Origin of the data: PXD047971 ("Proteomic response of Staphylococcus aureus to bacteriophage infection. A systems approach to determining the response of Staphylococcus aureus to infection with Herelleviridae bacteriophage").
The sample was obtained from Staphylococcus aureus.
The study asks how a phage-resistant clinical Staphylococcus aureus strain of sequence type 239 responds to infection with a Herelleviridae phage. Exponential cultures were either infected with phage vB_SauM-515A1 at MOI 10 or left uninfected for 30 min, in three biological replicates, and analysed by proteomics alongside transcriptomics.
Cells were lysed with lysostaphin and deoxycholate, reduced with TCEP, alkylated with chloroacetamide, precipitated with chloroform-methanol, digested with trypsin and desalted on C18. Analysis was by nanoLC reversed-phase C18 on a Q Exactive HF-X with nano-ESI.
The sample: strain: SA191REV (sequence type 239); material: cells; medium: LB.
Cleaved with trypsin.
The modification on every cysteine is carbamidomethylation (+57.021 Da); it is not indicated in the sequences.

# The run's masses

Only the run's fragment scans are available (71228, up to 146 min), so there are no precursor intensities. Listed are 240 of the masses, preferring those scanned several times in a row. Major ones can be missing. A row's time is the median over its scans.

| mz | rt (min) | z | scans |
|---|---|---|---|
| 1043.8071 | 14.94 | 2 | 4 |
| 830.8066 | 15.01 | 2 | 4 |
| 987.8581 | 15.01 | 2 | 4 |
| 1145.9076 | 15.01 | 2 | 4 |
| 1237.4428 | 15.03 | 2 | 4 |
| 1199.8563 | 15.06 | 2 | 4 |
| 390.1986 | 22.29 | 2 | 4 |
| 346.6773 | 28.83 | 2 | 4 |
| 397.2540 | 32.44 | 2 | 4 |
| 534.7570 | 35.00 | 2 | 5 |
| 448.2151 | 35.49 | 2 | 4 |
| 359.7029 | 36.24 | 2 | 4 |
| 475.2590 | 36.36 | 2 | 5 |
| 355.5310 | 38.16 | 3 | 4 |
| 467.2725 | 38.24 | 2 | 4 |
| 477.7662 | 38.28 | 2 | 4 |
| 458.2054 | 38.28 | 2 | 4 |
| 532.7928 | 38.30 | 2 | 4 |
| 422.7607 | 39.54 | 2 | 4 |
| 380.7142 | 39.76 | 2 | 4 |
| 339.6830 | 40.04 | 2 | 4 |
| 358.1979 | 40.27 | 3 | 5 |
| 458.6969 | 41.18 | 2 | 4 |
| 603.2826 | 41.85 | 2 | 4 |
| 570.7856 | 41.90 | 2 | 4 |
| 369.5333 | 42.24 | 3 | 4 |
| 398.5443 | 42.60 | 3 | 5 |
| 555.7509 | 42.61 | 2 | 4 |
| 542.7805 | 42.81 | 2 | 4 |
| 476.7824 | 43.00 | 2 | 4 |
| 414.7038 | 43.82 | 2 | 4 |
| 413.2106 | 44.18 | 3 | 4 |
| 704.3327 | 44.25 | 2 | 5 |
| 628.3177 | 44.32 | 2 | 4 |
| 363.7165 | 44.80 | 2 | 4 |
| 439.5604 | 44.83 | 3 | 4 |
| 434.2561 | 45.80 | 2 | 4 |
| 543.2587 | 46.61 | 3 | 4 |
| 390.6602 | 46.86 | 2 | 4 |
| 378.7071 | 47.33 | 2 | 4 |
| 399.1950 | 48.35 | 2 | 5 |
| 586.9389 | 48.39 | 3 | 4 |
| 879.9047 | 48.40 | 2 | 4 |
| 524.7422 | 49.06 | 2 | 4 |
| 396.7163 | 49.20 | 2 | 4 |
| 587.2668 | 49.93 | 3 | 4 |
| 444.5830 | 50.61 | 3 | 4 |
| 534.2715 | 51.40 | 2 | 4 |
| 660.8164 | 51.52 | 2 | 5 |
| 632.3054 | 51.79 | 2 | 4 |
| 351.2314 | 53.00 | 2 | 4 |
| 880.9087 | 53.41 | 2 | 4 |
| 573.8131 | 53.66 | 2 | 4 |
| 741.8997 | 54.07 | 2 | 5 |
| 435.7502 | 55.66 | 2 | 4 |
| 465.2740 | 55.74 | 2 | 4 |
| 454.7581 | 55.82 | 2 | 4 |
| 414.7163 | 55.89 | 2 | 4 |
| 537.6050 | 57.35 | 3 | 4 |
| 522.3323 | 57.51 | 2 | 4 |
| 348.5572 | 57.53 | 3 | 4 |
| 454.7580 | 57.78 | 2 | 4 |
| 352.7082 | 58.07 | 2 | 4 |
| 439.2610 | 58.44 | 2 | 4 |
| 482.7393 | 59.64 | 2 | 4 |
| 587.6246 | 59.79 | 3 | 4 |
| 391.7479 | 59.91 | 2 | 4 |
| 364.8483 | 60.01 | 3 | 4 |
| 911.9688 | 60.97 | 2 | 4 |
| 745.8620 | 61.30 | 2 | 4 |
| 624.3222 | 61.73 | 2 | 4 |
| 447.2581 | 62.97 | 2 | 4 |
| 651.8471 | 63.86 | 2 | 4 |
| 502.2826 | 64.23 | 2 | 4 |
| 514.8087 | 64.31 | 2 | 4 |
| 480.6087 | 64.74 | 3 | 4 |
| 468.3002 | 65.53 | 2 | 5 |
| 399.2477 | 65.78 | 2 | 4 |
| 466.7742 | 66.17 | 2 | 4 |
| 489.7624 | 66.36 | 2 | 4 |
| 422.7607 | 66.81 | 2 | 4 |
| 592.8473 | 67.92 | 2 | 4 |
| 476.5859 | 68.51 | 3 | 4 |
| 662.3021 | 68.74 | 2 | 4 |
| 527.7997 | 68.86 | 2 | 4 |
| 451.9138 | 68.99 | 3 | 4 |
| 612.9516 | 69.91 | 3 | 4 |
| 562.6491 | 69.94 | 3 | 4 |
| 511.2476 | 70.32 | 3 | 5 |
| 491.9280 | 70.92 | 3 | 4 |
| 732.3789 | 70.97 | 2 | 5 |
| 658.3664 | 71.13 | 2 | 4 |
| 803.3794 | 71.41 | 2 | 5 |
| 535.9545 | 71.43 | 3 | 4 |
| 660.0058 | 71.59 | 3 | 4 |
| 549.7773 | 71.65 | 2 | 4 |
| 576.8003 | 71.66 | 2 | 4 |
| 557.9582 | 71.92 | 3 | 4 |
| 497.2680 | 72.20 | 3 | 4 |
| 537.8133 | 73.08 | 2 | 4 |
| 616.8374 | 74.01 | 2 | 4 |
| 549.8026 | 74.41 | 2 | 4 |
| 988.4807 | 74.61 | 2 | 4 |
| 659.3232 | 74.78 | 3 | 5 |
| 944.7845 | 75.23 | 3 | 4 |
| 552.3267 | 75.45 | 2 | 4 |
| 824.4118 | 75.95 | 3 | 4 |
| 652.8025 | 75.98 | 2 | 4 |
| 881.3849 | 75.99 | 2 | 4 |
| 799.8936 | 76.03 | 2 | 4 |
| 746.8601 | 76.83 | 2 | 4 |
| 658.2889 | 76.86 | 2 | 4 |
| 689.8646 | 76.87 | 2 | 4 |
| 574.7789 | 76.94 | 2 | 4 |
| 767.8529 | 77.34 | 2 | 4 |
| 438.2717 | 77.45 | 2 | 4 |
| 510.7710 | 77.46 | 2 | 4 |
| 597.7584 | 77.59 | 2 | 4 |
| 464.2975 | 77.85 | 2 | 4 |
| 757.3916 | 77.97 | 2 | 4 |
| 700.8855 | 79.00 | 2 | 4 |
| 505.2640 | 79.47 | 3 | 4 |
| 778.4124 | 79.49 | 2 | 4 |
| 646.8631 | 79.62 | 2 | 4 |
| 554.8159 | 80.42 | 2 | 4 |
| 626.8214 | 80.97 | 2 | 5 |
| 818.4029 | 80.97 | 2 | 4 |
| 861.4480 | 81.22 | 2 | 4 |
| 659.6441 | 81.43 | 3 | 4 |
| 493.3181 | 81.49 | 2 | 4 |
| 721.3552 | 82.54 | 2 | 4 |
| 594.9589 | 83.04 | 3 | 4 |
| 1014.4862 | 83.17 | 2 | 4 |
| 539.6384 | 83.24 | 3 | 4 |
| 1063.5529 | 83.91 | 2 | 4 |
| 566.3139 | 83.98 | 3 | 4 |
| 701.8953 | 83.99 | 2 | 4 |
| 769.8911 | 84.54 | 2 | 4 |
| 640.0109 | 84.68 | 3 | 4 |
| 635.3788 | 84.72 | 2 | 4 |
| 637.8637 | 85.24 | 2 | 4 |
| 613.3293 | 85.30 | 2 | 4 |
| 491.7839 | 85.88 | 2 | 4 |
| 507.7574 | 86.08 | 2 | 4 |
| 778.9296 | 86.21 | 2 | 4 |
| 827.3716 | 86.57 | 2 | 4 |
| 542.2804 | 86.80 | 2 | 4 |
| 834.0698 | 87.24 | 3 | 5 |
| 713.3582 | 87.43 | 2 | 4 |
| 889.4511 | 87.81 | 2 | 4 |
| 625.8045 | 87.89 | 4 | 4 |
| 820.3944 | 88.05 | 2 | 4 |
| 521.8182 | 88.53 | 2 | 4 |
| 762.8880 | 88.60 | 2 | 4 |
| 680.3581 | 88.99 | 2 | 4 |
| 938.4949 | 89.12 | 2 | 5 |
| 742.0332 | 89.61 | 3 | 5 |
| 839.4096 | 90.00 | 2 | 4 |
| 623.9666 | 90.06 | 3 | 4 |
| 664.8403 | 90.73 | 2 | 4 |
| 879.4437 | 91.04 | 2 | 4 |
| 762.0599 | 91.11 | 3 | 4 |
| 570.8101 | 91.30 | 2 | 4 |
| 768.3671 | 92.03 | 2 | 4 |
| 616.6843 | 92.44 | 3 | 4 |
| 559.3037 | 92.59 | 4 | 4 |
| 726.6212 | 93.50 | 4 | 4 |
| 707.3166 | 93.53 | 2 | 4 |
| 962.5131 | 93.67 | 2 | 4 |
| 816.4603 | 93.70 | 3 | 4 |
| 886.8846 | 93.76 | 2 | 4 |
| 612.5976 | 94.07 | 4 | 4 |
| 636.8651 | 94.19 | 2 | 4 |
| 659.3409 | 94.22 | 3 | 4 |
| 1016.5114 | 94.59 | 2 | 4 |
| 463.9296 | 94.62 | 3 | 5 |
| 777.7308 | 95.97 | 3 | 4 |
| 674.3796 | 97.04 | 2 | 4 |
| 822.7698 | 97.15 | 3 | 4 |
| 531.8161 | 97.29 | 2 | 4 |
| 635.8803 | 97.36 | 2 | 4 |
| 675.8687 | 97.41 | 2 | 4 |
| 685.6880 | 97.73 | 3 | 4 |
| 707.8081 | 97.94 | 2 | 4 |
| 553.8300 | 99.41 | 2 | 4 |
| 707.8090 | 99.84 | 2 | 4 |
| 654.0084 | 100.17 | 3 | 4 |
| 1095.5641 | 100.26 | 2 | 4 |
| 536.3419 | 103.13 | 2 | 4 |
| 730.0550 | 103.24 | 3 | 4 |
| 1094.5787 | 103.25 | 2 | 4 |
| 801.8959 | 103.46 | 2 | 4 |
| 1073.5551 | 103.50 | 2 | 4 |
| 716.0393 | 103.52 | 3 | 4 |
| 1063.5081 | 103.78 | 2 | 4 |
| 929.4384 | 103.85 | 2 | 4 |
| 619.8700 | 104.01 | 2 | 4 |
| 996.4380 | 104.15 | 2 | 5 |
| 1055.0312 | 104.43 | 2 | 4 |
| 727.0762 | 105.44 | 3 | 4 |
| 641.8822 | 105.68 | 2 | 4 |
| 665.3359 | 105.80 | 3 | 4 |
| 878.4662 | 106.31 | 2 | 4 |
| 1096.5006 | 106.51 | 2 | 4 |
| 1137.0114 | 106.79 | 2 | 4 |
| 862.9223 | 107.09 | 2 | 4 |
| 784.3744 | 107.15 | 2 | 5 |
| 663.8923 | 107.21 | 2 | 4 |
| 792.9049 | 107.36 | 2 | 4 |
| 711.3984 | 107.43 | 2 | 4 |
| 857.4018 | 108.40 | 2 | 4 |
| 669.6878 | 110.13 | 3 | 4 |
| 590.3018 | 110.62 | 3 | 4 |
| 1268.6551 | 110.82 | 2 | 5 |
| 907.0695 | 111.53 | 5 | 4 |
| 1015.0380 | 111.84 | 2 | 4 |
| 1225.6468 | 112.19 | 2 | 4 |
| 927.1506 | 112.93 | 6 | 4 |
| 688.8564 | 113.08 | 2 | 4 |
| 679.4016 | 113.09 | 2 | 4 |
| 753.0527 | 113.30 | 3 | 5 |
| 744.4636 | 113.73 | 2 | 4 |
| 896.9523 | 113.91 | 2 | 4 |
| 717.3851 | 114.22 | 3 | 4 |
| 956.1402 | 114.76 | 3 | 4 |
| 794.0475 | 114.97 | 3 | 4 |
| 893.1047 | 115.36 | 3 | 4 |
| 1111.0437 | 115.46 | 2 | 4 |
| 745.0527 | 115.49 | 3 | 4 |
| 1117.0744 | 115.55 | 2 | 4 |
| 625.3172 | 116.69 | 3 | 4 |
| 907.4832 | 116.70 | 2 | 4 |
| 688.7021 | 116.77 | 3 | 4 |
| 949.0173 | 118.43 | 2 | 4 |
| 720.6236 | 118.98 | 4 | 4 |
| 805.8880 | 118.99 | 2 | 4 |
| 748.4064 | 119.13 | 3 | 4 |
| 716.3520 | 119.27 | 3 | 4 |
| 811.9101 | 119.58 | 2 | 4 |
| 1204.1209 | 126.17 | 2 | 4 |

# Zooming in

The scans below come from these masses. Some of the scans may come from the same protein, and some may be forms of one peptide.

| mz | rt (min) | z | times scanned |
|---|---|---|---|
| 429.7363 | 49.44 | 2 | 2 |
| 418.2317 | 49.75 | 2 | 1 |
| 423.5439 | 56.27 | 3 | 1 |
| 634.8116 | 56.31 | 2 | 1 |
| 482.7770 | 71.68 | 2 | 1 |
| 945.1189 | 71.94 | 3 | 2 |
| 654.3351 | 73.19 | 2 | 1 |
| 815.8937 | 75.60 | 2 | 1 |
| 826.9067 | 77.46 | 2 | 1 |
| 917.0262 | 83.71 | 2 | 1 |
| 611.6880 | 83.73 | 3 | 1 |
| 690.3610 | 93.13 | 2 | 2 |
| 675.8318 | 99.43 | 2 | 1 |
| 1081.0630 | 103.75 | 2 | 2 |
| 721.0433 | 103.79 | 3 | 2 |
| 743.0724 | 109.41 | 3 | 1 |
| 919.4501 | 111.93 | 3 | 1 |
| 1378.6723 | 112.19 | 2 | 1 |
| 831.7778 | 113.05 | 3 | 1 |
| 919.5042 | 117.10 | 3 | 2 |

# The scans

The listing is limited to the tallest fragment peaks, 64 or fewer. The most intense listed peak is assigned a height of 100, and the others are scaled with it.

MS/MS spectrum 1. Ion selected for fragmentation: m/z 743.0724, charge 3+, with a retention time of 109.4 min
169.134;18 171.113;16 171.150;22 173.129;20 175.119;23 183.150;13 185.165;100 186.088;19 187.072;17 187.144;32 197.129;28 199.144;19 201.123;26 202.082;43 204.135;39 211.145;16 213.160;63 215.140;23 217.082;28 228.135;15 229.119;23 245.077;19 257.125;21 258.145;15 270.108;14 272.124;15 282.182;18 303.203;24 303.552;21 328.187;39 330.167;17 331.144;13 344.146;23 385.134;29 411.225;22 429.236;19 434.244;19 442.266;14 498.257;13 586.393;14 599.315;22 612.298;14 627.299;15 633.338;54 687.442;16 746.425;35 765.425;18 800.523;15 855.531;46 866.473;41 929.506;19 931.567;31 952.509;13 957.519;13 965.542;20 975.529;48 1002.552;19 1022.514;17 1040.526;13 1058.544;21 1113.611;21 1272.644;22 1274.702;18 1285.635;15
Rank 1: VIDTPLAESNIVGTAIGAAMVGK, 0.90
Source protein: Pyruvate dehydrogenase E1 component subunit beta (bfmBAB, X5ELX0)
Explained peaks: [(185.165, "a2"), (204.135, "y2"), (213.160, "b2"), (258.145, "internal VGT"), (282.182, "internal PLA"), (303.203, "y3"), (328.187, "b3"), (330.167, "internal IDT"), (331.144, "internal GAAM"), (411.225, "b4-H2O"), (429.236, "b4"), (434.244, "y4"), (498.257, "internal PLAES"), (612.298, "internal PLAESN"), (633.338, "y7"), (746.425, "y8"), (957.519, "y11-H2O"), (975.529, "y11"), (1022.514, "b10-H2O"), (1040.526, "b10")]

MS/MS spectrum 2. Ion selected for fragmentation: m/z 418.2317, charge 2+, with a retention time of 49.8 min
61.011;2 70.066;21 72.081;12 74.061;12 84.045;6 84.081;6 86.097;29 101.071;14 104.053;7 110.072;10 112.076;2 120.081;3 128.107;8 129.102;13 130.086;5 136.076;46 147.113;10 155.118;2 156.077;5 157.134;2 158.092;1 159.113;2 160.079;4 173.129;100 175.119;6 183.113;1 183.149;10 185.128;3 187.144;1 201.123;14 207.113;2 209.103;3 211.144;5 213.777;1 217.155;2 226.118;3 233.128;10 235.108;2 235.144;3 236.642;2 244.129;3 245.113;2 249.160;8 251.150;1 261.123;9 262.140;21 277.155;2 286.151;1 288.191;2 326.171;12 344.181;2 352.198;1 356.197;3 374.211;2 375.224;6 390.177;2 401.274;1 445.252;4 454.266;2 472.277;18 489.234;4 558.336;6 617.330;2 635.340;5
Rank 1: TVYPLDK, 0.99
Source protein: Pyruvate dehydrogenase E1 component subunit beta (bfmBAB, X5ELX0)
Explained peaks: [(70.066, "immonium P"), (72.081, "immonium V"), (74.061, "a1"), (84.081, "immonium K-NH3"), (86.097, "immonium L/I"), (129.102, "y1-H2O"), (130.086, "y1-NH3"), (136.076, "immonium Y"), (147.113, "y1"), (173.129, "a2"), (183.113, "b2-H2O"), (183.149, "internal PL-CO"), (201.123, "b2"), (211.144, "internal PL"), (233.128, "internal YP-CO"), (236.642, "y4++"), (244.129, "y2-H2O"), (245.113, "y2-NH3"), (261.123, "internal YP"), (262.140, "y2"), (326.171, "internal PLD"), (374.211, "internal YPL"), (375.224, "y3"), (454.266, "y4-H2O"), (472.277, "y4"), (489.234, "internal YPLD"), (617.330, "y5-H2O"), (635.340, "y5")]

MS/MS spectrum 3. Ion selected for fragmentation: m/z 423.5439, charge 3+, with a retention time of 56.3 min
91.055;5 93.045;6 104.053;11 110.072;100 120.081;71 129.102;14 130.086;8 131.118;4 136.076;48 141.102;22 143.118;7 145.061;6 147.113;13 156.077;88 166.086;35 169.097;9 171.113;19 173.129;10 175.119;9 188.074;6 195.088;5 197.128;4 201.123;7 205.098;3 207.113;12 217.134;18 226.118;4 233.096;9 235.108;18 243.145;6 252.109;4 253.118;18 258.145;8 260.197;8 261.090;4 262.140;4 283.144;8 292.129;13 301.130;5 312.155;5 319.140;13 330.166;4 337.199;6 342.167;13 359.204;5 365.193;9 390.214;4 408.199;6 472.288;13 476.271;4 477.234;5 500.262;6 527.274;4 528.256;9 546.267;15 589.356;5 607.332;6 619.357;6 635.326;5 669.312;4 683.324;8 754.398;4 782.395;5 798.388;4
Rank 1: APFGGGVHGGLYH, 0.99
Source protein: Pyruvate dehydrogenase E1 component subunit beta (bfmBAB, X5ELX0)
Explained peaks: [(110.072, "immonium H"), (120.081, "immonium F"), (136.076, "immonium Y"), (141.102, "a2"), (143.118, "internal GL-CO"), (156.077, "y1"), (169.097, "b2"), (171.113, "internal GL"), (195.088, "internal HG"), (205.098, "internal FG"), (252.109, "internal HGG"), (301.130, "y2-H2O"), (319.140, "y2"), (342.167, "y6++"), (365.193, "internal HGGL"), (477.234, "y10++"), (546.267, "y5"), (683.324, "y6"), (782.395, "y7")]

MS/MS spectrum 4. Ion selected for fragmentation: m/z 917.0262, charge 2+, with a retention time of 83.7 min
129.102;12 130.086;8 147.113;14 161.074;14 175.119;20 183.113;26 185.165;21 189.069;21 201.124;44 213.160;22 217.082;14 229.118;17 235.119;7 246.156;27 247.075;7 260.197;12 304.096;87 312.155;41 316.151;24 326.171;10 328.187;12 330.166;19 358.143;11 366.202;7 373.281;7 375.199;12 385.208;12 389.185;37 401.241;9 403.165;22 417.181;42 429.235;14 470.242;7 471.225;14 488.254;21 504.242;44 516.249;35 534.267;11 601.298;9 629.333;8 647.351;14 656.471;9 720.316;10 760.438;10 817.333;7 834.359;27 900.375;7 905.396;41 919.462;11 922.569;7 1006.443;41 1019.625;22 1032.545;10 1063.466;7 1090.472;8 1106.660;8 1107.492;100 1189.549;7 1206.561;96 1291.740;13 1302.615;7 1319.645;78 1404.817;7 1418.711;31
Rank 1: ISEVLNASPHEGLILLK, 0.99
Source protein: UbiC transcription regulator-associated domain protein (BN1321_240125, A0A0U1MKZ3)
Explained peaks: [(129.102, "y1-H2O"), (130.086, "y1-NH3"), (147.113, "y1"), (183.113, "b2-H2O"), (201.124, "b2"), (260.197, "y2"), (312.155, "b3-H2O"), (330.166, "b3"), (373.281, "y3"), (401.241, "a4"), (429.235, "b4"), (656.471, "y6"), (922.569, "y8"), (1019.625, "y9"), (1106.660, "y10"), (1291.740, "y12"), (1404.817, "y13")]
Another precursor seems to contribute: GMDIVIVTTANTDEEAR (2+, m/z 917.95): y1 175.119, b2 189.069, y2 246.156, b3 304.096, y3 375.199, b4 417.181, y4 504.242, b5 516.249, b6 629.333, y6 720.316, y7 834.359, y8 905.396, y9 1006.443, y10 1107.492, y11 1206.561, y12 1319.645, y13 1418.711

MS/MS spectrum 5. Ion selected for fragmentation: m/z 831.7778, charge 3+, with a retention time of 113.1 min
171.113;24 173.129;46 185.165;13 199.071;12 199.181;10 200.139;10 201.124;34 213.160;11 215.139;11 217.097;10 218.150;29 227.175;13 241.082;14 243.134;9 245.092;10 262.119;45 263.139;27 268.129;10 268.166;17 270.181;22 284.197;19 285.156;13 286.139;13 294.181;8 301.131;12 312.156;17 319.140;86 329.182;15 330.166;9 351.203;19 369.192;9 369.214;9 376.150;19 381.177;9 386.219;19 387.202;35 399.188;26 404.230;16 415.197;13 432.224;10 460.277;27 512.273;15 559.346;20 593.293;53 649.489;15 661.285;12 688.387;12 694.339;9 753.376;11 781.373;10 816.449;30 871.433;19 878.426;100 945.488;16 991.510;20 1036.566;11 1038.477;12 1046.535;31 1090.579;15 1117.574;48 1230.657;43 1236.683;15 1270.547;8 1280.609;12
Rank 1: SIESIFASSPGLTIVIPSTPYDAK, 0.90
Source protein: Pyruvate dehydrogenase E1 component subunit beta (bfmBAB, X5ELX0)
Explained peaks: [(173.129, "a2"), (200.139, "y2-H2O"), (201.124, "b2"), (218.150, "y2"), (268.129, "internal PST-H2O"), (268.166, "internal PGL"), (286.139, "internal PST"), (312.156, "b3-H2O"), (330.166, "b3"), (369.214, "internal PGLT"), (376.150, "internal PYD"), (399.188, "b4-H2O"), (512.273, "b5-H2O"), (593.293, "y5"), (661.285, "internal PSTPYD"), (694.339, "y6"), (781.373, "y7"), (878.426, "y8"), (991.510, "y9"), (1090.579, "y10")]

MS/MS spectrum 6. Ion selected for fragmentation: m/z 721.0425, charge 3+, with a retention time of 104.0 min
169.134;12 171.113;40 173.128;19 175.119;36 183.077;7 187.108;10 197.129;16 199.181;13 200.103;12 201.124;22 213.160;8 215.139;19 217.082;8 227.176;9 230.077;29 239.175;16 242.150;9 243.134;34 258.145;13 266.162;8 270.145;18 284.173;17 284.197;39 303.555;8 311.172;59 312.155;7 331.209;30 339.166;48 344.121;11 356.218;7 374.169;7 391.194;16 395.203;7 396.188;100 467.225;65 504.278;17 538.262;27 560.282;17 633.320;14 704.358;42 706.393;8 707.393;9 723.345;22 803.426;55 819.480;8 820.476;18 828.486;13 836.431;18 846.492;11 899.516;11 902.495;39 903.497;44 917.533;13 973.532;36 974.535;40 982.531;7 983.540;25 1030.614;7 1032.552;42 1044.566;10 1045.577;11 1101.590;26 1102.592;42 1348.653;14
Rank 1: GLLLSSIESNDPVLYFEHK, 0.90
Source protein: Pyruvate dehydrogenase E1 component subunit beta (bfmBAB, X5ELX0)
Explained peaks: [(171.113, "b2"), (266.162, "y2-H2O"), (284.173, "y2"), (284.197, "b3"), (312.155, "internal DPV"), (395.203, "y3-H2O"), (396.188, "y3-NH3"), (560.282, "y4"), (723.345, "y5"), (836.431, "y6"), (1032.552, "y8"), (1348.653, "y11")]

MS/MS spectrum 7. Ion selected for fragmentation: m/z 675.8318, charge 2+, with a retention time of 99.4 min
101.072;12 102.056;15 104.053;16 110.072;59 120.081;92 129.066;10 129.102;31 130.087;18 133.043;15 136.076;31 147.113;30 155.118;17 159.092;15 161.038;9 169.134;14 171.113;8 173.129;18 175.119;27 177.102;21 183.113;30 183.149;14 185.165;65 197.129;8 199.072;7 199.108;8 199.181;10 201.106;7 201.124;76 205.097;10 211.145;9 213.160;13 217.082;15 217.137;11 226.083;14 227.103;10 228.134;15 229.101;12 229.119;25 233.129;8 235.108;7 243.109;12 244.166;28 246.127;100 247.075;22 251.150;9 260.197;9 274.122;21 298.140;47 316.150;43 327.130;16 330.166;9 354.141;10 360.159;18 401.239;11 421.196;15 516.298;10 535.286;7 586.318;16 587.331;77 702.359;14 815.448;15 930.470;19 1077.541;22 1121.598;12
Rank 1: CLFDLDAPIMR, 0.99
Source protein: Pyruvate dehydrogenase E1 component subunit beta (bfmBAB, X5ELX0)
Explained peaks: [(104.053, "immonium M"), (120.081, "immonium F"), (133.043, "a1"), (175.119, "y1"), (246.127, "a2"), (274.122, "b2"), (421.196, "b3"), (516.298, "y4"), (587.331, "y5"), (702.359, "y6"), (815.448, "y7"), (930.470, "y8"), (1077.541, "y9")]

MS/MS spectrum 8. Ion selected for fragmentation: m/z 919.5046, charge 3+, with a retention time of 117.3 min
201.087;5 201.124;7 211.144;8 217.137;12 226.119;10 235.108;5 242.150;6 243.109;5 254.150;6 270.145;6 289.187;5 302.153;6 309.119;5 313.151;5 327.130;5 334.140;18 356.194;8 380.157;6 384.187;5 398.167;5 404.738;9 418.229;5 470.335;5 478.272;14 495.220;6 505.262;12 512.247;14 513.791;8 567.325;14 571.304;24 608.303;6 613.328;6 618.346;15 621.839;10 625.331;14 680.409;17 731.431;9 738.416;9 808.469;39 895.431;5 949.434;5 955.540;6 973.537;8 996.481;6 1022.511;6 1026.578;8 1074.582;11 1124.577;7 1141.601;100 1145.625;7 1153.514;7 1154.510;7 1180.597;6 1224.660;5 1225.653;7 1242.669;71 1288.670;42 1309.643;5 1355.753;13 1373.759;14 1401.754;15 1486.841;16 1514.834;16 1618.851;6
Rank 1: RPIAEIQFADFILPATNQIISEAAK, 0.99
Source protein: Pyruvate dehydrogenase E1 component subunit beta (bfmBAB, X5ELX0)
Explained peaks: [(201.087, "internal AE"), (201.124, "y2-NH3"), (211.144, "internal PI"), (242.150, "internal IQ"), (243.109, "internal NQ"), (270.145, "internal PAT"), (289.187, "y3"), (334.140, "internal FAD"), (356.194, "internal NQI"), (384.187, "internal PATN"), (404.738, "b7++"), (418.229, "y4"), (478.272, "b8++"), (505.262, "y5"), (512.247, "internal PATNQ"), (513.791, "b9++"), (567.325, "b5"), (571.304, "b10++"), (613.328, "y12-NH3++"), (618.346, "y6"), (621.839, "y12++"), (625.331, "internal PATNQI"), (680.409, "b6"), (731.431, "y7"), (808.469, "b7"), (955.540, "b8"), (973.537, "y9"), (1026.578, "b9"), (1074.582, "y10"), (1124.577, "b10-NH3"), (1141.601, "b10"), (1145.625, "y11"), (1224.660, "y12-H2O"), (1225.653, "y12-NH3"), (1242.669, "y12"), (1288.670, "b11"), (1355.753, "y13"), (1373.759, "a12"), (1401.754, "b12"), (1486.841, "a13"), (1514.834, "b13")]

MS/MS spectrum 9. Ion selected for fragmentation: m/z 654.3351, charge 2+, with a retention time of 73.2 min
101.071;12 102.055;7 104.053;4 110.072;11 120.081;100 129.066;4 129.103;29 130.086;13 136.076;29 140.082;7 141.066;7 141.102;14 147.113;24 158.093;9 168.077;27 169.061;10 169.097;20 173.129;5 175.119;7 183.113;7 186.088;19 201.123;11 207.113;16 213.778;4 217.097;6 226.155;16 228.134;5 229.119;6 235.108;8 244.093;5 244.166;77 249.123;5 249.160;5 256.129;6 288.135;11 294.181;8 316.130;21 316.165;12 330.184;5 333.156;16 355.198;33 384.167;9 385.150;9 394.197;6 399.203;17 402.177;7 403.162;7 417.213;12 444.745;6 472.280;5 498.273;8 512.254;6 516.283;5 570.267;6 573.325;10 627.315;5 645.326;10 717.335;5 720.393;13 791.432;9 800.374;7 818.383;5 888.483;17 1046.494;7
Rank 1: QGFSPAFTVEPK, 0.99
Source protein: Uncharacterized protein SAV1352 (SAV1352, Q99UC6)
Explained peaks: [(101.071, "a1"), (102.055, "immonium E"), (120.081, "immonium F"), (129.103, "y1-H2O"), (130.086, "y1-NH3"), (141.102, "internal PA-CO"), (147.113, "y1"), (158.093, "a2"), (168.077, "b2-H2O"), (169.061, "b2-NH3"), (169.097, "internal PA"), (173.129, "internal TV-CO"), (183.113, "internal TV-H2O"), (186.088, "b2"), (201.123, "internal TV"), (207.113, "internal FS-CO"), (217.097, "internal FS-H2O"), (226.155, "y2-H2O"), (229.119, "internal VE"), (235.108, "internal FS"), (244.166, "y2"), (249.123, "internal FT"), (256.129, "internal SPA"), (316.130, "b3-NH3"), (316.165, "internal PAF"), (333.156, "b3"), (355.198, "y3-H2O"), (402.177, "b4-H2O"), (403.162, "b4-NH3"), (417.213, "internal PAFT"), (444.745, "y8++"), (472.280, "y4"), (516.283, "internal PAFTV"), (570.267, "b6-H2O"), (573.325, "y5"), (645.326, "precursor-H2O++"), (717.335, "b7-H2O"), (720.393, "y6"), (791.432, "y7"), (818.383, "b8-H2O"), (888.483, "y8"), (1046.494, "b10-H2O")]

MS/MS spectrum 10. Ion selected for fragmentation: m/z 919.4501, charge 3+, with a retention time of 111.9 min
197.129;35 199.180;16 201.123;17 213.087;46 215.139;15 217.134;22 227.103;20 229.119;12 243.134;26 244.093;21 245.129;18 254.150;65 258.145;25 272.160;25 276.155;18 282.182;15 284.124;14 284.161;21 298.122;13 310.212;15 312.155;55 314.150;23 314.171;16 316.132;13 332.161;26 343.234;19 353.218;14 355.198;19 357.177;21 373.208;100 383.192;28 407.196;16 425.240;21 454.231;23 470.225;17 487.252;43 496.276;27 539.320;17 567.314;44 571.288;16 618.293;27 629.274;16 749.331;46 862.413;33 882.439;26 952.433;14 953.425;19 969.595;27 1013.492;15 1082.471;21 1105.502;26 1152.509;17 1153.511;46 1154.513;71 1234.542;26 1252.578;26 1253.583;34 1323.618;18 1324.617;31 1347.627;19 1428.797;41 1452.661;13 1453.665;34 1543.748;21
Rank 1: LAAPDVPSMPFSPVLENEIMMNPEK, 0.98
Source protein: Pyruvate dehydrogenase E1 component subunit beta (bfmBAB, X5ELX0)
Explained peaks: [(258.145, "y2-H2O"), (276.155, "y2"), (284.124, "internal APD"), (284.161, "internal VPS"), (298.122, "internal PSM-H2O"), (310.212, "internal PVL"), (312.155, "internal PDV"), (314.150, "internal PFS-H2O"), (316.132, "internal PSM"), (332.161, "internal PFS"), (353.218, "b4"), (355.198, "y3-H2O"), (357.177, "internal LEN"), (373.208, "y3"), (383.192, "internal APDV"), (470.225, "y4-NH3"), (487.252, "y4"), (539.320, "a6"), (567.314, "b6"), (618.293, "y5"), (749.331, "y6"), (862.413, "y7"), (882.439, "b9"), (1105.502, "y9"), (1234.542, "y10"), (1347.627, "y11"), (1543.748, "y13")]
Another precursor seems to contribute: ASLIEAVAETSDELMEK (2+, m/z 918.45): b3 272.160, y3 407.196, y8 952.433, y10 1152.509

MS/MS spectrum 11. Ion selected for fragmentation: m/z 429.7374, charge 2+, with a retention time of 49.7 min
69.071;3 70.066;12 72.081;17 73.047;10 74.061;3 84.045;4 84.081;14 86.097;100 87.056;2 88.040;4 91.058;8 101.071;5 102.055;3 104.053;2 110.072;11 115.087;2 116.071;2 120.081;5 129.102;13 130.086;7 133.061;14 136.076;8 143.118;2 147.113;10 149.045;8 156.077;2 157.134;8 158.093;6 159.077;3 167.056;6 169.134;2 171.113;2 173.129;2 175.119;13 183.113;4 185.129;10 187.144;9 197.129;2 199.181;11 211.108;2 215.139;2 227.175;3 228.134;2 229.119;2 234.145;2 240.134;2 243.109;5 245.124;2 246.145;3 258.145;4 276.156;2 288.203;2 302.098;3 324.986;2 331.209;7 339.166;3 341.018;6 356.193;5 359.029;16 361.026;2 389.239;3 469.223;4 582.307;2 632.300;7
Rank 1: no peptide assigned

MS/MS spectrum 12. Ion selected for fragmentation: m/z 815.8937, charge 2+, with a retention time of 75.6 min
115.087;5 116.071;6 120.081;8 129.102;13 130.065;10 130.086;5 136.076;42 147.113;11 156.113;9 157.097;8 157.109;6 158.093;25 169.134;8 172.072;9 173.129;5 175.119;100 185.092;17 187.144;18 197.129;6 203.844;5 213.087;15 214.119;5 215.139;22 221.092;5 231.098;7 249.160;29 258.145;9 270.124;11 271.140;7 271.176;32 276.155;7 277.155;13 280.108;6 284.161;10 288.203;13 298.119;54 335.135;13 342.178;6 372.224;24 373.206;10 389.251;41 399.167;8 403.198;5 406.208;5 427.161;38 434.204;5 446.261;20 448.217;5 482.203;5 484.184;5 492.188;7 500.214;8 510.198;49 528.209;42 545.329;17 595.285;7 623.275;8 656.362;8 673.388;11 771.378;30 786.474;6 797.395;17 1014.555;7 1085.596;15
Rank 1: SPVLENEIMMNPEK, 0.35; or anything else, 0.65
Source protein: Pyruvate dehydrogenase E1 component subunit beta (bfmBAB, X5ELX0), if the peptide is right
Explained peaks: [(129.102, "y1-H2O"), (130.086, "y1-NH3"), (147.113, "y1"), (157.097, "a2"), (185.092, "b2"), (258.145, "y2-H2O"), (276.155, "y2"), (284.161, "b3"), (373.206, "y3")]

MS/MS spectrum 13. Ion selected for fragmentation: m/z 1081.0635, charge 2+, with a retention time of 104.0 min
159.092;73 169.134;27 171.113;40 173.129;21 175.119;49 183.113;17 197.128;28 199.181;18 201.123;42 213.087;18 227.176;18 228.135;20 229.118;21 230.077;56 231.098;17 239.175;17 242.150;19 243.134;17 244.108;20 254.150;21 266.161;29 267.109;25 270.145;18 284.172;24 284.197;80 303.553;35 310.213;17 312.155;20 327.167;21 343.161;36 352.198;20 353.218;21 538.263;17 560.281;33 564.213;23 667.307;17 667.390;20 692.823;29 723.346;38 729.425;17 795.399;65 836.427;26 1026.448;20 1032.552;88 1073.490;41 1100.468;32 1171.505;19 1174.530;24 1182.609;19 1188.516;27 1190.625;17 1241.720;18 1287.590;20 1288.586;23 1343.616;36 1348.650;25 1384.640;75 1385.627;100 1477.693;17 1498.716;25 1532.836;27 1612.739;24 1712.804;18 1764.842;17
The same neutral mass as scan 6, in a different charge state and at about the same time. Shared peaks include scan 6's b2, b3, y2, y4, y5, y6, y8 and y11.
Rank 1: GLLLSSIESNDPVLYFEHK, 0.99
Source protein: Pyruvate dehydrogenase E1 component subunit beta (bfmBAB, X5ELX0)
Explained peaks: [(171.113, "b2"), (266.161, "y2-H2O"), (284.172, "y2"), (284.197, "b3"), (310.213, "internal PVL"), (312.155, "internal DPV"), (560.281, "y4"), (723.346, "y5"), (836.427, "y6"), (1032.552, "y8"), (1348.650, "y11"), (1477.693, "y12"), (1764.842, "y15")]

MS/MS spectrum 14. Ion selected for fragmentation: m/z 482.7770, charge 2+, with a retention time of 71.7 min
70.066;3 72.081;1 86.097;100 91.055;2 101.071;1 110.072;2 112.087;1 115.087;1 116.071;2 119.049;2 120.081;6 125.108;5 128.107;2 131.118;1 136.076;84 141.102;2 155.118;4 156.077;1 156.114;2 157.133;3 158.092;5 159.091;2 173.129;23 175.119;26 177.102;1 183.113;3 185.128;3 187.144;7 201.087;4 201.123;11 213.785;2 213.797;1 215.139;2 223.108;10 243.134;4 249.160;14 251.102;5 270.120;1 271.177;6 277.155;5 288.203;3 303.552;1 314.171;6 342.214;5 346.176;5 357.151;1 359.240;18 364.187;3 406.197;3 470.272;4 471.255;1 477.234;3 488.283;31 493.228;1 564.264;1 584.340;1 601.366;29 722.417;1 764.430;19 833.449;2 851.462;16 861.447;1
Rank 1: LSYLEAIR, 0.99
Source protein: Pyruvate dehydrogenase E1 component subunit beta (bfmBAB, X5ELX0)
Explained peaks: [(86.097, "immonium L/I"), (112.087, "immonium R-NH3"), (136.076, "immonium Y"), (157.133, "internal AI-CO"), (158.092, "y1-NH3"), (173.129, "a2"), (175.119, "y1"), (183.113, "b2-H2O"), (185.128, "internal AI"), (201.087, "internal EA"), (201.123, "b2"), (215.139, "internal LE-CO"), (223.108, "internal SY-CO"), (243.134, "internal LE"), (249.160, "internal YL-CO"), (251.102, "internal SY"), (271.177, "y2-NH3"), (277.155, "internal YL"), (288.203, "y2"), (314.171, "internal LEA"), (342.214, "y3-NH3"), (346.176, "b3-H2O"), (359.240, "y3"), (364.187, "b3"), (406.197, "internal YLE"), (470.272, "y4-H2O"), (471.255, "y4-NH3"), (477.234, "internal YLEA"), (488.283, "y4"), (493.228, "internal SYLE"), (584.340, "y5-NH3"), (601.366, "y5"), (764.430, "y6"), (833.449, "y7-H2O"), (851.462, "y7")]

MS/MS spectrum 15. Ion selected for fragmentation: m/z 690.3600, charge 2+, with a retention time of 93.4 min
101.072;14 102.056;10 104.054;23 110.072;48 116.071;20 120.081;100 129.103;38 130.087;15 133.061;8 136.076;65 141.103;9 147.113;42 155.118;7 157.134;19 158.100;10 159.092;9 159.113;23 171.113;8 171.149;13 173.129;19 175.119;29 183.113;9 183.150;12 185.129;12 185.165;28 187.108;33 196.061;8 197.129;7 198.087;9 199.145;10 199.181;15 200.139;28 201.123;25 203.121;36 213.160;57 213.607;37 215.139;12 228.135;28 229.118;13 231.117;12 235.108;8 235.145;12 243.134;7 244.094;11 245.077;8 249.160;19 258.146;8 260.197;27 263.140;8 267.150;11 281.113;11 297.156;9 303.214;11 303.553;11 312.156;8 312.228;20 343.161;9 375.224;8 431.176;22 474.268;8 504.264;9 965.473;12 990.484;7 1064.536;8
Rank 1: unassigned

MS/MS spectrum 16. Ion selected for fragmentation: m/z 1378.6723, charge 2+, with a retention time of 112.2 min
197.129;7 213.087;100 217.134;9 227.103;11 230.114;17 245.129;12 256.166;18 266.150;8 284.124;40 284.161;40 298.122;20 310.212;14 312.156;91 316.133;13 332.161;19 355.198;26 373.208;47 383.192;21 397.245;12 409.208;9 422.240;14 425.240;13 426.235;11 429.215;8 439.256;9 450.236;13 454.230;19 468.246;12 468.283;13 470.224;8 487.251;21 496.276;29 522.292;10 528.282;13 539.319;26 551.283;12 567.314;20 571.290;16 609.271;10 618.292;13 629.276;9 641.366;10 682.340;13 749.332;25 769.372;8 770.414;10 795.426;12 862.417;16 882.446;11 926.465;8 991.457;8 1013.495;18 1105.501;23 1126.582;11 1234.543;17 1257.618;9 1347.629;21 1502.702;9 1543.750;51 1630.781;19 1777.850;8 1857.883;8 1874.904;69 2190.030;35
The same neutral mass as scan 10, in a different charge state and at about the same time. Recurring here: scan 10's y4, y5, y6, y7, y9, y10, y11 and y13.
Rank 1: LAAPDVPSMPFSPVLENEIMMNPEK, 0.99
Source protein: Pyruvate dehydrogenase E1 component subunit beta (bfmBAB, X5ELX0)
Explained peaks: [(256.166, "b3"), (266.150, "internal VPS-H2O"), (284.124, "internal APD"), (284.161, "internal VPS"), (298.122, "internal PSM-H2O"), (310.212, "internal PVL"), (312.156, "internal PDV"), (316.133, "internal PSM"), (332.161, "internal PFS"), (355.198, "y3-H2O"), (373.208, "y3"), (383.192, "internal APDV"), (397.245, "internal SPVL"), (409.208, "internal PDVP"), (429.215, "internal PFSP"), (439.256, "internal PVLE"), (450.236, "b5-H2O"), (468.246, "b5"), (470.224, "y4-NH3"), (487.251, "y4"), (528.282, "internal PFSPV"), (539.319, "a6"), (567.314, "b6"), (618.292, "y5"), (641.366, "internal PFSPVL"), (682.340, "internal PVLENE"), (749.332, "y6"), (862.417, "y7"), (882.446, "b9"), (991.457, "y8"), (1105.501, "y9"), (1234.543, "y10"), (1347.629, "y11"), (1543.750, "y13"), (1630.781, "y14"), (1777.850, "y15"), (1857.883, "y16-NH3"), (1874.904, "y16"), (2190.030, "y19")]

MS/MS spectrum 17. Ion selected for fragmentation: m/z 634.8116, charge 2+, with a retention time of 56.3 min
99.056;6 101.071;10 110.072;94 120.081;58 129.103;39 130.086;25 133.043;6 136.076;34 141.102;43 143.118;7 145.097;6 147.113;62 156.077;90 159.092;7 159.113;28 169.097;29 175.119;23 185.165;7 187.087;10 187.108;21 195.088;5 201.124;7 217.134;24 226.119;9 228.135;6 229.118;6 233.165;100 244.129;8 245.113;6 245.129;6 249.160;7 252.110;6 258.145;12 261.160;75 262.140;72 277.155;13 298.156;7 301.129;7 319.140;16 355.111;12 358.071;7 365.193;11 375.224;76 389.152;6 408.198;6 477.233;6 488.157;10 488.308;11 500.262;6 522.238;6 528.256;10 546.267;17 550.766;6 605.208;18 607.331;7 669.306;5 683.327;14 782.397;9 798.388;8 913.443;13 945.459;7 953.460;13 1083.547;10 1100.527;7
The same neutral mass as scan 3, in a different charge state and at about the same time. Shared peaks include scan 3's b2, y1, y2, y5, y6, y7 and y10++.
Rank 1: APFGGGVHGGLYH, 0.99
Source protein: Pyruvate dehydrogenase E1 component subunit beta (bfmBAB, X5ELX0)
Explained peaks: [(110.072, "immonium H"), (120.081, "immonium F"), (136.076, "immonium Y"), (141.102, "a2"), (156.077, "y1"), (169.097, "b2"), (228.135, "internal GGL"), (252.110, "internal HGG"), (298.156, "b3-H2O"), (301.129, "y2-H2O"), (319.140, "y2"), (365.193, "internal HGGL"), (477.233, "y10++"), (546.267, "y5"), (550.766, "y11++"), (683.327, "y6"), (782.397, "y7"), (953.460, "y10"), (1100.527, "y11")]

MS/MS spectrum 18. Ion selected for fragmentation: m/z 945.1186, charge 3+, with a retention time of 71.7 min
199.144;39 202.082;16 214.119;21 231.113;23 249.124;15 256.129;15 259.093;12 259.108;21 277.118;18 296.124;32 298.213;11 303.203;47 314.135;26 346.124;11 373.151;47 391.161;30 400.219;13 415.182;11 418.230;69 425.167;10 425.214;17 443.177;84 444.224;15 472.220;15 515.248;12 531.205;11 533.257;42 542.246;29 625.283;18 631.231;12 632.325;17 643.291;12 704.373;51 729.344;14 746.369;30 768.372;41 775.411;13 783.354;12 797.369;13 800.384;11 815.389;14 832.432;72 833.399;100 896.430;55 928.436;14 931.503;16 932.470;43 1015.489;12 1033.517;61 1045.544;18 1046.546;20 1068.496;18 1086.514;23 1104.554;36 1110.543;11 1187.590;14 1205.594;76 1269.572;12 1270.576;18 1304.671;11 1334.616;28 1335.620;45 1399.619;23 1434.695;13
Rank 1: no peptide assigned
Part of the spectrum fits: EFNVECNVGAPM[Oxidation]VSYR (2+, m/z 944.42): b2 277.118, b3 391.161, y3 425.214, y6 768.372, y8 896.430, y11 1269.572

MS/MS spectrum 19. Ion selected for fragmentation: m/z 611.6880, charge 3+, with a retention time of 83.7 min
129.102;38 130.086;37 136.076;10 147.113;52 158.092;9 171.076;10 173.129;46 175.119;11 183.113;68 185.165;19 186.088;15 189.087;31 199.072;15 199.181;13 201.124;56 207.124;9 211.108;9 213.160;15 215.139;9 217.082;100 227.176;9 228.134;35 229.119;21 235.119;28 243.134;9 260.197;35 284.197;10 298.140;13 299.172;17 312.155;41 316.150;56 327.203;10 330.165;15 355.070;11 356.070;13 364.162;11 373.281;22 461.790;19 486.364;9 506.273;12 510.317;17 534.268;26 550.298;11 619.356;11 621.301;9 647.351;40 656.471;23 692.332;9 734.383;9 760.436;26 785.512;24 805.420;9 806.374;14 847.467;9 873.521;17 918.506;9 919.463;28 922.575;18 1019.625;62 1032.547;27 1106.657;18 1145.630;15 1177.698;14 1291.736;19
Same neutral mass as scan 4, in a different charge state and at about the same time. Shared peaks include that scan's y1, y2, y3, y6, y8, y9, y10 and y12.
Rank 1: ISEVLNASPHEGLILLK, 0.99
Source protein: UbiC transcription regulator-associated domain protein (BN1321_240125, A0A0U1MKZ3)
Explained peaks: [(129.102, "y1-H2O"), (130.086, "y1-NH3"), (147.113, "y1"), (158.092, "internal NA-CO"), (173.129, "a2"), (183.113, "b2-H2O"), (185.165, "internal VL-CO"), (186.088, "internal NA"), (189.087, "internal SE-CO"), (199.072, "internal SE-H2O"), (199.181, "internal LI-CO"), (201.124, "b2"), (207.124, "internal PH-CO"), (211.108, "internal EV-H2O"), (213.160, "internal VL"), (217.082, "internal SE"), (227.176, "internal LI"), (228.134, "internal LN"), (229.119, "internal EV"), (235.119, "internal PH"), (260.197, "y2"), (284.197, "internal GLI"), (298.140, "internal SEV-H2O"), (299.172, "internal LNA"), (312.155, "b3-H2O"), (316.150, "internal SEV"), (327.203, "internal VLN"), (330.165, "b3"), (364.162, "internal PHE"), (373.281, "y3"), (461.790, "y8++"), (486.364, "y4"), (510.317, "y9++"), (534.268, "internal PHEGL"), (647.351, "internal PHEGLI"), (656.471, "y6"), (785.512, "y7"), (922.575, "y8"), (1019.625, "y9"), (1106.657, "y10"), (1177.698, "y11"), (1291.736, "y12")]

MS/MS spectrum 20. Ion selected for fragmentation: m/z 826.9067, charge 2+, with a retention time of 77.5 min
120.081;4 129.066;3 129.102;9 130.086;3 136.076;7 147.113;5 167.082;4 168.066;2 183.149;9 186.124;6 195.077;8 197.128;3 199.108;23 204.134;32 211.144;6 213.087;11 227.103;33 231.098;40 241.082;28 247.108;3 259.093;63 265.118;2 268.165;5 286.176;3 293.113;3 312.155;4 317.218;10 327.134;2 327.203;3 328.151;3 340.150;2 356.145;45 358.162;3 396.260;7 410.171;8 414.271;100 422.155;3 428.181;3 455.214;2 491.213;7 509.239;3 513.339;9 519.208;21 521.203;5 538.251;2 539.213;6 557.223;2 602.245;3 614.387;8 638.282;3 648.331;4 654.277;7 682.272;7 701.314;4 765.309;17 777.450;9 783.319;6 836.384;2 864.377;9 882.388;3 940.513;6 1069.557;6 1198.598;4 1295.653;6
Rank 1: EEVPEEYYTVPLGK, 0.99
Source protein: Pyruvate dehydrogenase E1 component subunit beta (bfmBAB, X5ELX0)
Explained peaks: [(129.102, "y1-H2O"), (130.086, "y1-NH3"), (136.076, "immonium Y"), (147.113, "y1"), (183.149, "internal PL-CO"), (186.124, "y2-H2O"), (197.128, "internal VP"), (199.108, "internal PE-CO"), (204.134, "y2"), (211.144, "internal PL"), (227.103, "internal PE"), (231.098, "a2"), (241.082, "b2-H2O"), (247.108, "internal YT-H2O"), (259.093, "b2"), (265.118, "internal YT"), (268.165, "internal PLG"), (293.113, "internal EY"), (317.218, "y3"), (327.134, "internal YY"), (340.150, "b3-H2O"), (356.145, "internal PEE"), (358.162, "b3"), (396.260, "y4-H2O"), (410.171, "internal YYT-H2O"), (414.271, "y4"), (422.155, "internal EEY"), (428.181, "internal YYT"), (455.214, "b4"), (513.339, "y5"), (519.208, "internal PEEY"), (557.223, "internal EYYT"), (614.387, "y6"), (648.331, "y11++"), (682.272, "internal PEEYY"), (777.450, "y7"), (783.319, "internal PEEYYT"), (940.513, "y8"), (1069.557, "y9"), (1198.598, "y10"), (1295.653, "y11")]

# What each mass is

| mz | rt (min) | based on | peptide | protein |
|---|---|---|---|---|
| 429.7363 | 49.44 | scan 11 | not assigned | - |
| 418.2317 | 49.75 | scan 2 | TVYPLDK | bfmBAB |
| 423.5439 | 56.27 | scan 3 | APFGGGVHGGLYH | bfmBAB |
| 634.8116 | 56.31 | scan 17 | APFGGGVHGGLYH | bfmBAB |
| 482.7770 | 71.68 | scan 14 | LSYLEAIR | bfmBAB |
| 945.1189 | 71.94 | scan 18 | not assigned | - |
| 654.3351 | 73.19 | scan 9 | QGFSPAFTVEPK | SAV1352 |
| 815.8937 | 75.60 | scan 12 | SPVLENEIMMNPEK (only a guess) | bfmBAB, if the peptide is right |
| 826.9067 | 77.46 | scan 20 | EEVPEEYYTVPLGK | bfmBAB |
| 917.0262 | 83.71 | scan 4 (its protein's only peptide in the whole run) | ISEVLNASPHEGLILLK | UbiC transcription regulator-associated domain protein (A0A0U1MKZ3) (rests on one peptide) |
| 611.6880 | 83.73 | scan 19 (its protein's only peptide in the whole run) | ISEVLNASPHEGLILLK | UbiC transcription regulator-associated domain protein (A0A0U1MKZ3) (rests on one peptide) |
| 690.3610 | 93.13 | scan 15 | not assigned | - |
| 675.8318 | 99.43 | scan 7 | CLFDLDAPIMR | bfmBAB |
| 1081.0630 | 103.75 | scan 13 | GLLLSSIESNDPVLYFEHK | bfmBAB |
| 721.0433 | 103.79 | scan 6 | GLLLSSIESNDPVLYFEHK | bfmBAB |
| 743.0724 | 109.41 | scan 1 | VIDTPLAESNIVGTAIGAAMVGK | bfmBAB |
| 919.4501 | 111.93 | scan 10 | LAAPDVPSMPFSPVLENEIMMNPEK | bfmBAB |
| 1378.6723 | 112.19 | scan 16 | LAAPDVPSMPFSPVLENEIMMNPEK | bfmBAB |
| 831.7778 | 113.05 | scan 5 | SIESIFASSPGLTIVIPSTPYDAK | bfmBAB |
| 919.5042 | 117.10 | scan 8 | RPIAEIQFADFILPATNQIISEAAK | bfmBAB |

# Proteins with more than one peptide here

- Scans 1, 2, 3, 5, 6, 7, 8, 10, 13, 14, 16, 17 and 20: 10 peptides of Pyruvate dehydrogenase E1 component subunit beta (bfmBAB, X5ELX0). These scans cover residues 4-11, 53-100, 117-129, 132-174, 182-195, 238-244 and 281-316 of its 327 residues. Scan 12 may belong here too.